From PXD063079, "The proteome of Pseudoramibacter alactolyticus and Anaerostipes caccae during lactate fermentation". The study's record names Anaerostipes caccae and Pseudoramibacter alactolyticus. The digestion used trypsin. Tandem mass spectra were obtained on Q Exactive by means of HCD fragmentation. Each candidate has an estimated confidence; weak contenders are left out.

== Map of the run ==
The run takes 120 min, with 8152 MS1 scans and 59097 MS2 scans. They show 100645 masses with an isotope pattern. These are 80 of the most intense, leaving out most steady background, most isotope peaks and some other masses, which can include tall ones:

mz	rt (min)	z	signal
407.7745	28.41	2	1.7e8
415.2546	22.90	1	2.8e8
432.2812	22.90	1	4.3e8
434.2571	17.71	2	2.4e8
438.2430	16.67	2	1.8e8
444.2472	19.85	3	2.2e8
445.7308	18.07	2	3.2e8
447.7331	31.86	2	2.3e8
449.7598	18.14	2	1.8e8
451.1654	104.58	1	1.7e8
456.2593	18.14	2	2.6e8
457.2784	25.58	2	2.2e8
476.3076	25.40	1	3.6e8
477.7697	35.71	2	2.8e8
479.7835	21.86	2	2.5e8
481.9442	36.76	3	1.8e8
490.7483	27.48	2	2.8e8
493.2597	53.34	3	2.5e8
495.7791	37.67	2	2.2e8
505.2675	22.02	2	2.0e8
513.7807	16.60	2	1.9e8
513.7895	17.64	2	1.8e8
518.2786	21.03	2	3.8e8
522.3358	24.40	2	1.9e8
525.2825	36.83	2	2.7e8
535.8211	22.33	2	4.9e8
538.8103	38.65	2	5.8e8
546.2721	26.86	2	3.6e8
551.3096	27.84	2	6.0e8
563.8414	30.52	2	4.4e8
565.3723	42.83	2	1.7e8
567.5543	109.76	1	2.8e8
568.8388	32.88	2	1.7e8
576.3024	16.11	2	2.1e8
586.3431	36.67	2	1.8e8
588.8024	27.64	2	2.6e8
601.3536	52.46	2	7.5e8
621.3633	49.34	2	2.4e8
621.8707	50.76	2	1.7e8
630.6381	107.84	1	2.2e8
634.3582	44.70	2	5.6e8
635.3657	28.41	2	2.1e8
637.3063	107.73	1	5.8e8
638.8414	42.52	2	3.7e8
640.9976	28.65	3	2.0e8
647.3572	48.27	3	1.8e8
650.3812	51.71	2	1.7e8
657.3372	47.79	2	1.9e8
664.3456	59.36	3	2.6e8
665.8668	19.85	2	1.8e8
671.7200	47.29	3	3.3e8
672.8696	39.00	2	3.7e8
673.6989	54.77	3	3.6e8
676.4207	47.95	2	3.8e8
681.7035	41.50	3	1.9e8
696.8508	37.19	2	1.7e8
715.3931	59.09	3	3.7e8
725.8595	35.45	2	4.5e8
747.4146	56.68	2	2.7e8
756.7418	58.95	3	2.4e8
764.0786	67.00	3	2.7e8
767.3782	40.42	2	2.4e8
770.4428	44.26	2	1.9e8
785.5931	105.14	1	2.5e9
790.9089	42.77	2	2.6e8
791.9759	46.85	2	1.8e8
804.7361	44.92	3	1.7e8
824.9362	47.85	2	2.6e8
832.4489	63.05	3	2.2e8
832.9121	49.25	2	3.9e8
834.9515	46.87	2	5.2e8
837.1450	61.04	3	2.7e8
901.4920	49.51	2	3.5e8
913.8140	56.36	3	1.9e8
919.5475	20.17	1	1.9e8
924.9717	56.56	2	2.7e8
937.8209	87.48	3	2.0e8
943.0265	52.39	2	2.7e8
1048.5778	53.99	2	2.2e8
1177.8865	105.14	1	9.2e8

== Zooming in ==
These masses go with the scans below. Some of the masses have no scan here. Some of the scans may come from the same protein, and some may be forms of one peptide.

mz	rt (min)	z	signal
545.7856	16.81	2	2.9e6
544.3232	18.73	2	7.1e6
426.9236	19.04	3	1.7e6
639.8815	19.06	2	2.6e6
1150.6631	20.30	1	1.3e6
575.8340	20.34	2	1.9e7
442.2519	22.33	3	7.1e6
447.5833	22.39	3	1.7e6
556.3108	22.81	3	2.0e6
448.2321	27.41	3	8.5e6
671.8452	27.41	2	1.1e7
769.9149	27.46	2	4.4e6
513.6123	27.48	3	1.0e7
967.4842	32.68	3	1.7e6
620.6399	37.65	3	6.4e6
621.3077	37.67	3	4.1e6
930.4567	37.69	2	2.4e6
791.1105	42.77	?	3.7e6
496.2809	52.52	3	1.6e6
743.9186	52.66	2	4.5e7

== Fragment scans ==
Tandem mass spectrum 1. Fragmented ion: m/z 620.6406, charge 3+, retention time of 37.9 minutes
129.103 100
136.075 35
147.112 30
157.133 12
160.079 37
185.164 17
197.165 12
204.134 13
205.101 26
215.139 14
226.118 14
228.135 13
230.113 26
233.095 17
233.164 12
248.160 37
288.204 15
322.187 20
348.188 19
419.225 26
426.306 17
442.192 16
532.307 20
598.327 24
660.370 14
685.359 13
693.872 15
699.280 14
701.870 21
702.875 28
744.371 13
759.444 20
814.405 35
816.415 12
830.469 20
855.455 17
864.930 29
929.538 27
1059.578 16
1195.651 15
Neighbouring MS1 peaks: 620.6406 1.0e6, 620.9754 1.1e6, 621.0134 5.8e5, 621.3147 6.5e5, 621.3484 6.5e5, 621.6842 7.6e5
Suggested sequence: MTMETAHEVAVQIAGSGK (confident)
Fragment matches: 129.103: y1-18, 814.405: y16^2+, 147.112: y1, 864.930: y17^2+, 929.538: y10, 419.225: y5, 205.101: a2, 598.327: y12^2+, 830.469: y9, 532.307: y6, 759.444: y8, 348.188: y4, 233.095: b2, 1195.651: y12, 660.370: y7, 204.134: y2

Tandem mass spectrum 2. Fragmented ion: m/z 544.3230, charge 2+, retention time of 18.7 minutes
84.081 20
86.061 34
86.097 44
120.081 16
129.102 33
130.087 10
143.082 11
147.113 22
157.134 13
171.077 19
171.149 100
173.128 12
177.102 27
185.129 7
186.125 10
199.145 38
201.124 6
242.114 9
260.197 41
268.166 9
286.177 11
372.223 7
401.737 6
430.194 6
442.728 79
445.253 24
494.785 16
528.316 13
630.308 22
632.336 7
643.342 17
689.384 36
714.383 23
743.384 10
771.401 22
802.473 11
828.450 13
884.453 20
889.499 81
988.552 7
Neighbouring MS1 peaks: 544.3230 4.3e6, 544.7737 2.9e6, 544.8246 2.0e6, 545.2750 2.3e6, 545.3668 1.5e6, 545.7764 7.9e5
Suggested sequence: VVSLGKEDLK (confident)
Fragment matches: 171.149: a2, 889.499: y8, 86.097: imm. L/I, 260.197: y2, 199.145: b2, 689.384: y6, 129.102: y1-18, 445.253: y8^2+, 147.113: y1, 84.081: imm. K-17, 494.785: y9^2+, 828.450: b8, 173.128: int(SL-28), 802.473: y7, 286.177: b3, 130.087: y1-17, 186.125: int(GK), 268.166: b3-18, 201.124: int(SL), 401.737: y7^2+, 430.194: int(GKED)

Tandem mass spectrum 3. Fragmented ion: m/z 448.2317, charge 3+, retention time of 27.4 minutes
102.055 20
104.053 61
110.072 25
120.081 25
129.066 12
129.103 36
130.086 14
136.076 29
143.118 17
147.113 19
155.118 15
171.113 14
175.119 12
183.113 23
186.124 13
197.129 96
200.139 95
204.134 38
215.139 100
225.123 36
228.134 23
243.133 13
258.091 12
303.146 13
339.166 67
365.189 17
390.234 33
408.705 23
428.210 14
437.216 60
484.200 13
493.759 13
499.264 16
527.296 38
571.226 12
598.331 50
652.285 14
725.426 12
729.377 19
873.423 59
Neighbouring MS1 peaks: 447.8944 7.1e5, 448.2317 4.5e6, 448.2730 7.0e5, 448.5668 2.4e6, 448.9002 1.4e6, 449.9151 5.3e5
Suggested sequence: ELNIGSMAHSVGK (confident)
Fragment matches: 215.139: a2, 200.139: int(LN-28), 339.166: b3-18, 104.053: imm. M, 437.216: y9^2+, 873.423: y9, 598.331: y6, 527.296: y5, 204.134: y2, 129.103: y1-18, 225.123: b2-18, 390.234: y4, 110.072: imm. H, 228.134: int(LN), 408.705: y8^2+, 102.055: a1, 147.113: y1, 729.377: y7, 143.118: int(IG-28), 365.189: y7^2+, 130.086: y1-17, 428.210: y9-18^2+, 171.113: int(IG), 186.124: y2-18, 493.759: y10^2+, 243.133: b2

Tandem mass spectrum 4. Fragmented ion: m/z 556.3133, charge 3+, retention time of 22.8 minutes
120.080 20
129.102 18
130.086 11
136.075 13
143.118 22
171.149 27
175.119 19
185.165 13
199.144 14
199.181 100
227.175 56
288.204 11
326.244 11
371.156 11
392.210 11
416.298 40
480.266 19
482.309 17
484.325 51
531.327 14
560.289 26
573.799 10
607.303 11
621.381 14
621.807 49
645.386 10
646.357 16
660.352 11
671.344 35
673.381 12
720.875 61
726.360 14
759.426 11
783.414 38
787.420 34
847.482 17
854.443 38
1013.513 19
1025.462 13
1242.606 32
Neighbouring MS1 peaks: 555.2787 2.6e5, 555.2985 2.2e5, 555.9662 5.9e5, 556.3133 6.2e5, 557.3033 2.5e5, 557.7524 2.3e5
Suggested sequence: IIVVSDSVAHDDLRK (confident)
Fragment matches: 199.181: a2, 720.875: y13^2+, 227.175: b2, 621.807: y11^2+, 416.298: y3, 854.443: y7, 783.414: y6, 671.344: y12^2+, 1242.606: y11, 171.149: int(VV-28), 129.102: y1-18, 646.357: y5, 199.144: int(VV), 531.327: y4, 130.086: y1-17, 392.210: y6^2+, 326.244: b3

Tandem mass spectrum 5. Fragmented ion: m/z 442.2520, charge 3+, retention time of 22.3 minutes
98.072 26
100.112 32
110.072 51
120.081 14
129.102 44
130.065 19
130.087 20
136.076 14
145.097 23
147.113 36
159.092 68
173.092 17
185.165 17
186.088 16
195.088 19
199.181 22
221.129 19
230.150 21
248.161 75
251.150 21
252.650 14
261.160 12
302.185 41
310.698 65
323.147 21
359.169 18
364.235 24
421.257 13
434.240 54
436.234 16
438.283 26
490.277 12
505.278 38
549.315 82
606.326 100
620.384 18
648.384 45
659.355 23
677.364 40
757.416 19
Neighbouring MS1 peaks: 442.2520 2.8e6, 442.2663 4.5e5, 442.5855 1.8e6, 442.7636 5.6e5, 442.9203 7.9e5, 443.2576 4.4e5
Suggested sequence: LLHGQVATAWTK (confident)
Fragment matches: 606.326: y5, 549.315: b5, 248.161: y2, 159.092: imm. W, 434.240: y3, 110.072: imm. H, 648.384: b6, 129.102: y1-18, 677.364: y6, 505.278: y4, 147.113: y1, 364.235: b3, 145.097: int(AT-28), 659.355: y6-18, 199.181: a2, 230.150: y2-18, 323.147: int(HGQ), 251.150: int(LH), 130.087: y1-17, 195.088: int(HG), 359.169: int(TAW), 173.092: int(AT), 436.234: int(LHGQ), 186.088: int(GQ), 421.257: b4

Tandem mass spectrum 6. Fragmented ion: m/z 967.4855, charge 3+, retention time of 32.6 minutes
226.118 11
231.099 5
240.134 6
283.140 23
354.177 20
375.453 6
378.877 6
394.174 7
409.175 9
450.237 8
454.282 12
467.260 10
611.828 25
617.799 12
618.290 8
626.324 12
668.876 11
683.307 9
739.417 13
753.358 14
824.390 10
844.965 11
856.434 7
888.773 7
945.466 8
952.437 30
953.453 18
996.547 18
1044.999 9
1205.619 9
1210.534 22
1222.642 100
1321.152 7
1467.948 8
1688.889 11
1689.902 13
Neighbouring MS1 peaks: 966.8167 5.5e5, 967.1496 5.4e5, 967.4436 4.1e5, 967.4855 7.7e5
Suggested sequence: EEPAAGQQAEAQPQGAIPEGTVLGDGHIK with an M+2 precursor (probable)
Fragment matches: 1222.642: y12, 611.828: y12^2+, 283.140: int(PQG), 1210.534: b12, 354.177: int(QPQ), 996.547: y10, 1689.902: y17 13C, 739.417: y7, 454.282: y4, 626.324: y6, 226.118: int(QP), 844.965: y17^2+, 1688.889: y17, 467.260: int(PQGAI), 409.175: b4-18, 1205.619: y12-17, 683.307: b7, 240.134: int(PAA), 231.099: a2

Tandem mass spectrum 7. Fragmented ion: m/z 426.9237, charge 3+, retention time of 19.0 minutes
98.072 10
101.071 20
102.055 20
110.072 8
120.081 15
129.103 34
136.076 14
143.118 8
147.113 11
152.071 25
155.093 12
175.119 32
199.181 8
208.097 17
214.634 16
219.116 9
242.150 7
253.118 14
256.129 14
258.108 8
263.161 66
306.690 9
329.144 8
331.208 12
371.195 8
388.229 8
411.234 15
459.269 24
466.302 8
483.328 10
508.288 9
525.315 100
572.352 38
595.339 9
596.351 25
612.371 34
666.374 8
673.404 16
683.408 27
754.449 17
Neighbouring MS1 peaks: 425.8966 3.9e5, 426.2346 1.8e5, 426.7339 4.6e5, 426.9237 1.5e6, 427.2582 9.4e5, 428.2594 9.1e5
Suggested sequence: KLIQEAAPPGVR (confident)
Fragment matches: 525.315: y5, 263.161: y5^2+, 612.371: b5, 175.119: y1, 683.408: b6, 596.351: y6, 101.071: imm. Q, 102.055: imm. E, 754.449: b7, 214.634: y4^2+, 411.234: y4-17, 331.208: y3, 483.328: b4, 595.339: b5-17, 306.690: b5^2+, 508.288: y5-17, 258.108: int(QE), 466.302: b4-17, 371.195: int(IQE), 329.144: int(QEA), 242.150: int(IQ)

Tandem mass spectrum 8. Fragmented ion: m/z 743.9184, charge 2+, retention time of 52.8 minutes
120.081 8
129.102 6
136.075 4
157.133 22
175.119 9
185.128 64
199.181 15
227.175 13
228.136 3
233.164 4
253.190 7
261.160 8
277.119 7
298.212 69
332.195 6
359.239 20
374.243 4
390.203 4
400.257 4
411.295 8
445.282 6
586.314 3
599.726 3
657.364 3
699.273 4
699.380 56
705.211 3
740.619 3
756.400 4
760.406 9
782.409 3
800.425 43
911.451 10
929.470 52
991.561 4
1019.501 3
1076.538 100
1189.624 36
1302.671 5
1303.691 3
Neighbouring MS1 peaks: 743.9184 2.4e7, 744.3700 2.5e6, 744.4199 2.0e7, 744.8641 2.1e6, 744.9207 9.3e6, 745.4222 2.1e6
Suggested sequence: ALLLFETPQDALR (confident)
Fragment matches: 1076.538: y9, 298.212: b3, 185.128: b2, 699.380: y6, 929.470: y8, 800.425: y7, 1189.624: y10, 157.133: a2, 359.239: y3, 199.181: int(LL-28), 227.175: int(LL), 911.451: y8-18, 175.119: y1, 411.295: b4, 120.081: imm. F, 261.160: int(LF), 277.119: int(FE), 233.164: int(LF-28), 390.203: int(LFE), 374.243: int(LLF), 586.314: y10-18^2+, 782.409: y7-18

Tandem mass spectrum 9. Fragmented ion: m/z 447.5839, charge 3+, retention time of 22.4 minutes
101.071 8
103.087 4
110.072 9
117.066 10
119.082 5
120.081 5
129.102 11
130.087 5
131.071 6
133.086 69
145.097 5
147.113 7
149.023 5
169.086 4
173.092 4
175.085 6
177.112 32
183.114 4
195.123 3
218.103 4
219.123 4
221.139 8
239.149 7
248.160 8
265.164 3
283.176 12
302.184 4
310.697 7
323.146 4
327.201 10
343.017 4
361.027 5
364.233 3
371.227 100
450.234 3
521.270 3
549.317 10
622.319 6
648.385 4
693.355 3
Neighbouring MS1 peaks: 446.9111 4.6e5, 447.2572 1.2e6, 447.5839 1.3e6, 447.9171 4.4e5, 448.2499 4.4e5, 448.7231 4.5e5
Suggested sequence: LLHGQVATAW(+15.99)TK (possible)
Fragment matches: 129.102: y1-18, 549.317: b5, 110.072: imm. H, 101.071: imm. Q, 248.160: y2, 147.113: y1, 622.319: y5, 130.087: y1-17, 648.385: b6, 450.234: y3, 521.270: y4, 364.233: b3, 693.355: y6

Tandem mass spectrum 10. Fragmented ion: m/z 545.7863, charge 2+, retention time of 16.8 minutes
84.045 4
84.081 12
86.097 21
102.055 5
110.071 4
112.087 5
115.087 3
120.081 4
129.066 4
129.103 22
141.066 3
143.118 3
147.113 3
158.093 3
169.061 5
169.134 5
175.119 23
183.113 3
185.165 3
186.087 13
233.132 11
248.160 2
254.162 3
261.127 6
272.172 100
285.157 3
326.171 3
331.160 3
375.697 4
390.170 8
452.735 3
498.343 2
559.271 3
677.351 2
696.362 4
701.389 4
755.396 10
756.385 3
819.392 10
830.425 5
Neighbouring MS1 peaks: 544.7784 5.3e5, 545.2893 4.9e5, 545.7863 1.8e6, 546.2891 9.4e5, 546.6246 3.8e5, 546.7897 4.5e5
Suggested sequence: M(+15.99)IEVSKDPR (probable)
Fragment matches: 272.172: y2, 175.119: y1, 86.097: imm. L/I, 84.081: imm. K-17, 233.132: a2, 755.396: b7-64, 819.392: b7, 390.170: b3, 261.127: b2, 112.087: imm. R-17, 102.055: imm. E, 84.045: imm. E-18, 701.389: y6, 326.171: b3-64, 158.093: y1-17, 254.162: y2-18, 331.160: int(SKD)

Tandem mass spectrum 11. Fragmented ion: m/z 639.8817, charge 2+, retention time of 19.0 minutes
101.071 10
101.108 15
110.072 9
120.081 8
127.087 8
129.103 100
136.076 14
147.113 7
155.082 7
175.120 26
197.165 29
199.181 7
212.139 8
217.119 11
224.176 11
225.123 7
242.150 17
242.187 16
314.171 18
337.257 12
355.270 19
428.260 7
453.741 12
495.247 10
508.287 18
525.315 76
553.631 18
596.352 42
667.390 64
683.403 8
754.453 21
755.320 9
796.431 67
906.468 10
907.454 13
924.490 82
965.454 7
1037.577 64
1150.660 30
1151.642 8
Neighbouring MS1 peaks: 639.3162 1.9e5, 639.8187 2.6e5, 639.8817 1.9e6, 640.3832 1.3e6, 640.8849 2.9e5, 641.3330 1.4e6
The same neutral mass as scan 7, in a different charge state and at about the same time. Recurring here: that scan's b6, b7, y1, y5 and y6.
Suggested sequence: KLIQEAAPPGVR (confident)
Fragment matches: 924.490: y9, 525.315: y5, 796.431: y8, 667.390: y7, 1037.577: y10, 596.352: y6, 1150.660: y11, 175.120: y1, 754.453: b7, 355.270: b3, 508.287: y5-17, 242.150: int(IQ), 242.187: b2, 101.108: a1, 907.454: y9-17, 337.257: b3-18, 453.741: y9-18^2+, 224.176: b2-18, 101.071: imm. Q, 127.087: int(PG-28), 683.403: b6, 155.082: int(PG), 428.260: y4

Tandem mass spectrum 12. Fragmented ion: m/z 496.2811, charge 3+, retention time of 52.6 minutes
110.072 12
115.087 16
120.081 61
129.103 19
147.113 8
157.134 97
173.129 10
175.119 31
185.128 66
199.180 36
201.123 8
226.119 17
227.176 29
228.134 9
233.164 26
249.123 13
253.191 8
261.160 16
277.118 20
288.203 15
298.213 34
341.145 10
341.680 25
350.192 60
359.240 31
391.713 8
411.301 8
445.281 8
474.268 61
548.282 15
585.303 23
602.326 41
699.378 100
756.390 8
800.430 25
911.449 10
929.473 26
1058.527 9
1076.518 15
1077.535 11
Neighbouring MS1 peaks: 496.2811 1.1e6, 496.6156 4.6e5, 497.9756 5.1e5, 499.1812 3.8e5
Same neutral mass as scan 8, in a different charge state and at about the same time. Recurring here: that scan's b2, b3, b4, y1, y3, y6, y7 and y8.
Suggested sequence: ALLLFETPQDALR (confident)
Fragment matches: 699.378: y6, 157.134: a2, 185.128: b2, 120.081: imm. F, 474.268: y4, 350.192: y6^2+, 602.326: y5, 199.180: int(LL-28), 298.213: b3, 175.119: y1, 359.240: y3, 227.176: int(LL), 233.164: int(LF-28), 929.473: y8, 800.430: y7, 341.680: y6-17^2+, 585.303: y5-17, 277.118: int(FE), 226.119: int(PQ), 261.160: int(LF), 288.203: y2, 249.123: int(FE-28), 911.449: y8-18, 341.145: int(PQD), 1058.527: y9-18, 391.713: y7-18^2+, 411.301: b4

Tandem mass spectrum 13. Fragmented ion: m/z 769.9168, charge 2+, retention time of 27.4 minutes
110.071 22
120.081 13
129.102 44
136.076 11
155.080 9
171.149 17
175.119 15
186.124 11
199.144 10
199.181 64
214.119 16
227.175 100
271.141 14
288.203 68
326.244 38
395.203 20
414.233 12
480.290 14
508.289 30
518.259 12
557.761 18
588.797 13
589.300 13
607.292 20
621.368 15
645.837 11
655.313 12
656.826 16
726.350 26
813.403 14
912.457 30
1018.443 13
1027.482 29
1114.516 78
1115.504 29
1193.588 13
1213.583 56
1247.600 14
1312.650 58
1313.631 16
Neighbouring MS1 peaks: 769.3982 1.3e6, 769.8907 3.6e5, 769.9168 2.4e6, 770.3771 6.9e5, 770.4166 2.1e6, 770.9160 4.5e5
Relative to scan 4, the neutral mass is about 128.10 Da lighter. Shared peaks include scan 4's b2 and b3. Moved by the same mass: scan 4's y3 to 288.203 (y2 here), y5 to 518.259 (y4 here), y6 to 655.313 (y5 here), y7 to 726.350 (y6 here), y11 to 1114.516 (y10 here).
Suggested sequence: IIVVSDSVAHDDLR (confident)
Fragment matches: 227.175: b2, 1114.516: y10, 288.203: y2, 199.181: a2, 1312.650: y12, 1213.583: y11, 326.244: b3, 912.457: y8, 1027.482: y9, 726.350: y6, 110.071: imm. H, 607.292: y11^2+, 395.203: int(SVAH), 557.761: y10^2+, 171.149: int(VV-28), 656.826: y12^2+, 175.119: y1, 655.313: y5, 518.259: y4, 199.144: int(VV)

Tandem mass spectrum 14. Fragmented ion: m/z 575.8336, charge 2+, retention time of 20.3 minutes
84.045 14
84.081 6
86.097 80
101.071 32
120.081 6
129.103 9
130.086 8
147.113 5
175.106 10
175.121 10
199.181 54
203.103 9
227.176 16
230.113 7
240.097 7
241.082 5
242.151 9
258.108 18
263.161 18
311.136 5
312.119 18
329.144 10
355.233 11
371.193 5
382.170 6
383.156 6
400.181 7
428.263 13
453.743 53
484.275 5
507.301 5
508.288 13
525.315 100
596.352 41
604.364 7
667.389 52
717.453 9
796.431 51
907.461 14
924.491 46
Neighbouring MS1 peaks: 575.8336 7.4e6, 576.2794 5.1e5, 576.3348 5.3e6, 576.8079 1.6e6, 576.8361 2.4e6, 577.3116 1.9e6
Against scan 11, the neutral mass is about 128.10 Da lighter. The peaks in common include that scan's y1, y4, y5, y6, y7, y8 and y9. Moved by the same mass: that scan's b3 to 227.176 (b2 here).
Suggested sequence: LIQEAAPPGVR (confident)
Fragment matches: 525.315: y5, 86.097: imm. L/I, 199.181: a2, 453.743: y9-18^2+, 667.389: y7, 796.431: y8, 924.491: y9, 596.352: y6, 101.071: imm. Q, 263.161: y5^2+, 258.108: int(QE), 227.176: b2, 907.461: y9-17, 84.045: imm. E-18, 428.263: y4, 508.288: y5-17, 355.233: b3, 329.144: int(QEA), 175.121: y1, 242.151: int(IQ), 230.113: int(QE-28), 400.181: int(QEAA), 240.097: int(QE-18), 484.275: b4, 311.136: int(QEA-18), 371.193: int(IQE)

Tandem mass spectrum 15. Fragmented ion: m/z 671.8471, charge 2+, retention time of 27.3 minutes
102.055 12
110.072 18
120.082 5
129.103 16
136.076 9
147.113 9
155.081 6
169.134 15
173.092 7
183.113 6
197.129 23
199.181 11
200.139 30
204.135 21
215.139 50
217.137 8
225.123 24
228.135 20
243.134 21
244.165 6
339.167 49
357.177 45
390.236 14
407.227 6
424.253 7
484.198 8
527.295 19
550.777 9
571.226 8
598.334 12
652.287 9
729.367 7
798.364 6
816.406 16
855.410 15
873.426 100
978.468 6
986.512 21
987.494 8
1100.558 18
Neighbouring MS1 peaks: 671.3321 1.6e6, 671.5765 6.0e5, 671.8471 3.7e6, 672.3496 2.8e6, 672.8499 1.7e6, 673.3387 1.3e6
The same neutral mass as scan 3, at another charge and at about the same time. Shared peaks include that scan's b2, y1, y2, y4, y5, y6, y7 and y9.
Suggested sequence: ELNIGSMAHSVGK (confident)
Fragment matches: 873.426: y9, 215.139: a2, 339.167: b3-18, 357.177: b3, 200.139: int(LN-28), 225.123: b2-18, 204.135: y2, 986.512: y10, 243.134: b2, 228.135: int(LN), 527.295: y5, 110.072: imm. H, 1100.558: y11, 816.406: b8, 129.103: y1-18, 855.410: y9-18, 390.236: y4, 102.055: a1, 598.334: y6, 147.113: y1, 550.777: y11^2+, 729.367: y7

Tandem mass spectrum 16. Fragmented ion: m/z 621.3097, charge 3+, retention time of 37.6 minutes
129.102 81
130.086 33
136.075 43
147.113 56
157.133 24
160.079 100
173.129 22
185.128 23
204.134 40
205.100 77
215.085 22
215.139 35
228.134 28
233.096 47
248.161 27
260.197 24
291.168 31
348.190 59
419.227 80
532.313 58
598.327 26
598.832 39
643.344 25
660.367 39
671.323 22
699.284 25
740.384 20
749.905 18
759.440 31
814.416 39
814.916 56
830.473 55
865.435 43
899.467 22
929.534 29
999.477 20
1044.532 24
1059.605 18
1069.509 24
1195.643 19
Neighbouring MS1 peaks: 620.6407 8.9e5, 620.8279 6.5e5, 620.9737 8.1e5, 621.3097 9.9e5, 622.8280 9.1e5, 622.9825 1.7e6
Suggested sequence: MTMETAHEVAVQIAGSGK with an M+2 precursor (confident)
Fragment matches: 129.102: y1-18, 419.227: y5, 205.100: a2, 348.190: y4, 532.313: y6, 147.113: y1, 814.916: y16^2+ 13C, 830.473: y9, 233.096: b2, 204.134: y2, 660.367: y7, 598.832: y12^2+ 13C, 814.416: y16^2+, 130.086: y1-17, 759.440: y8, 291.168: y3, 929.534: y10, 228.134: int(VQ), 598.327: y12^2+, 643.344: y7-17, 157.133: int(IA-28), 185.128: int(IA), 215.085: b2-18, 740.384: y15-17^2+, 1195.643: y12

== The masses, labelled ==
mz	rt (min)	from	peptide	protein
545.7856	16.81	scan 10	M(+15.99)IEVSKDPR	PTS system mannose-specific EIIAB component (B0MJ13)
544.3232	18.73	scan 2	VVSLGKEDLK	PTS system mannose-specific EIIAB component (B0MJ13)
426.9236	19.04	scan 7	KLIQEAAPPGVR	PTS system mannose-specific EIIAB component (B0MJ13)
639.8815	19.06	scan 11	KLIQEAAPPGVR	PTS system mannose-specific EIIAB component (B0MJ13)
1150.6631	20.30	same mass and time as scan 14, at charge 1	LIQEAAPPGVR	PTS system mannose-specific EIIAB component (B0MJ13)
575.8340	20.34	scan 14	LIQEAAPPGVR	PTS system mannose-specific EIIAB component (B0MJ13)
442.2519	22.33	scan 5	LLHGQVATAWTK	PTS system mannose-specific EIIAB component (B0MJ13)
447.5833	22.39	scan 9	LLHGQVATAW(+15.99)TK (only a guess)	PTS system mannose-specific EIIAB component (B0MJ13), if the peptide is right
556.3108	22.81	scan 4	IIVVSDSVAHDDLRK	PTS system mannose-specific EIIAB component (B0MJ13)
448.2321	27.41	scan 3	ELNIGSMAHSVGK	PTS system mannose-specific EIIAB component (B0MJ13)
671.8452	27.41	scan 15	ELNIGSMAHSVGK	PTS system mannose-specific EIIAB component (B0MJ13)
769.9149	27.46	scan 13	IIVVSDSVAHDDLR	PTS system mannose-specific EIIAB component (B0MJ13)
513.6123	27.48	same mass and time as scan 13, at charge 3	IIVVSDSVAHDDLR	PTS system mannose-specific EIIAB component (B0MJ13)
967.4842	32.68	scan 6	EEPAAGQQAEAQPQGAIPEGTVLGDGHIK with an M+2 precursor	PTS system mannose-specific EIIAB component (B0MJ13)
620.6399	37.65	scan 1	MTMETAHEVAVQIAGSGK	PTS system mannose-specific EIIAB component (B0MJ13)
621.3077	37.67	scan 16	MTMETAHEVAVQIAGSGK with an M+2 precursor	PTS system mannose-specific EIIAB component (B0MJ13)
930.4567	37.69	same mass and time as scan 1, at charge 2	MTMETAHEVAVQIAGSGK	PTS system mannose-specific EIIAB component (B0MJ13)
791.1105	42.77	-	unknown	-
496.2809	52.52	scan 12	ALLLFETPQDALR	PTS system mannose-specific EIIAB component (B0MJ13)
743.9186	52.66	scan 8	ALLLFETPQDALR	PTS system mannose-specific EIIAB component (B0MJ13)

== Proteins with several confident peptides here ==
- Scans 1, 2, 3, 4, 5, 6, 7, 8, 10, 11, 12, 13, 14, 15 and 16: 11 peptides of PTS system mannose-specific EIIAB component (ANACAC_03618, B0MJ13, Anaerostipes caccae). These scans cover residues 106-123, 137-165, 175-186, 193-219, 228-236, 242-254, 264-276 and 282-291 of its 328 residues. Scan 9 may belong here too.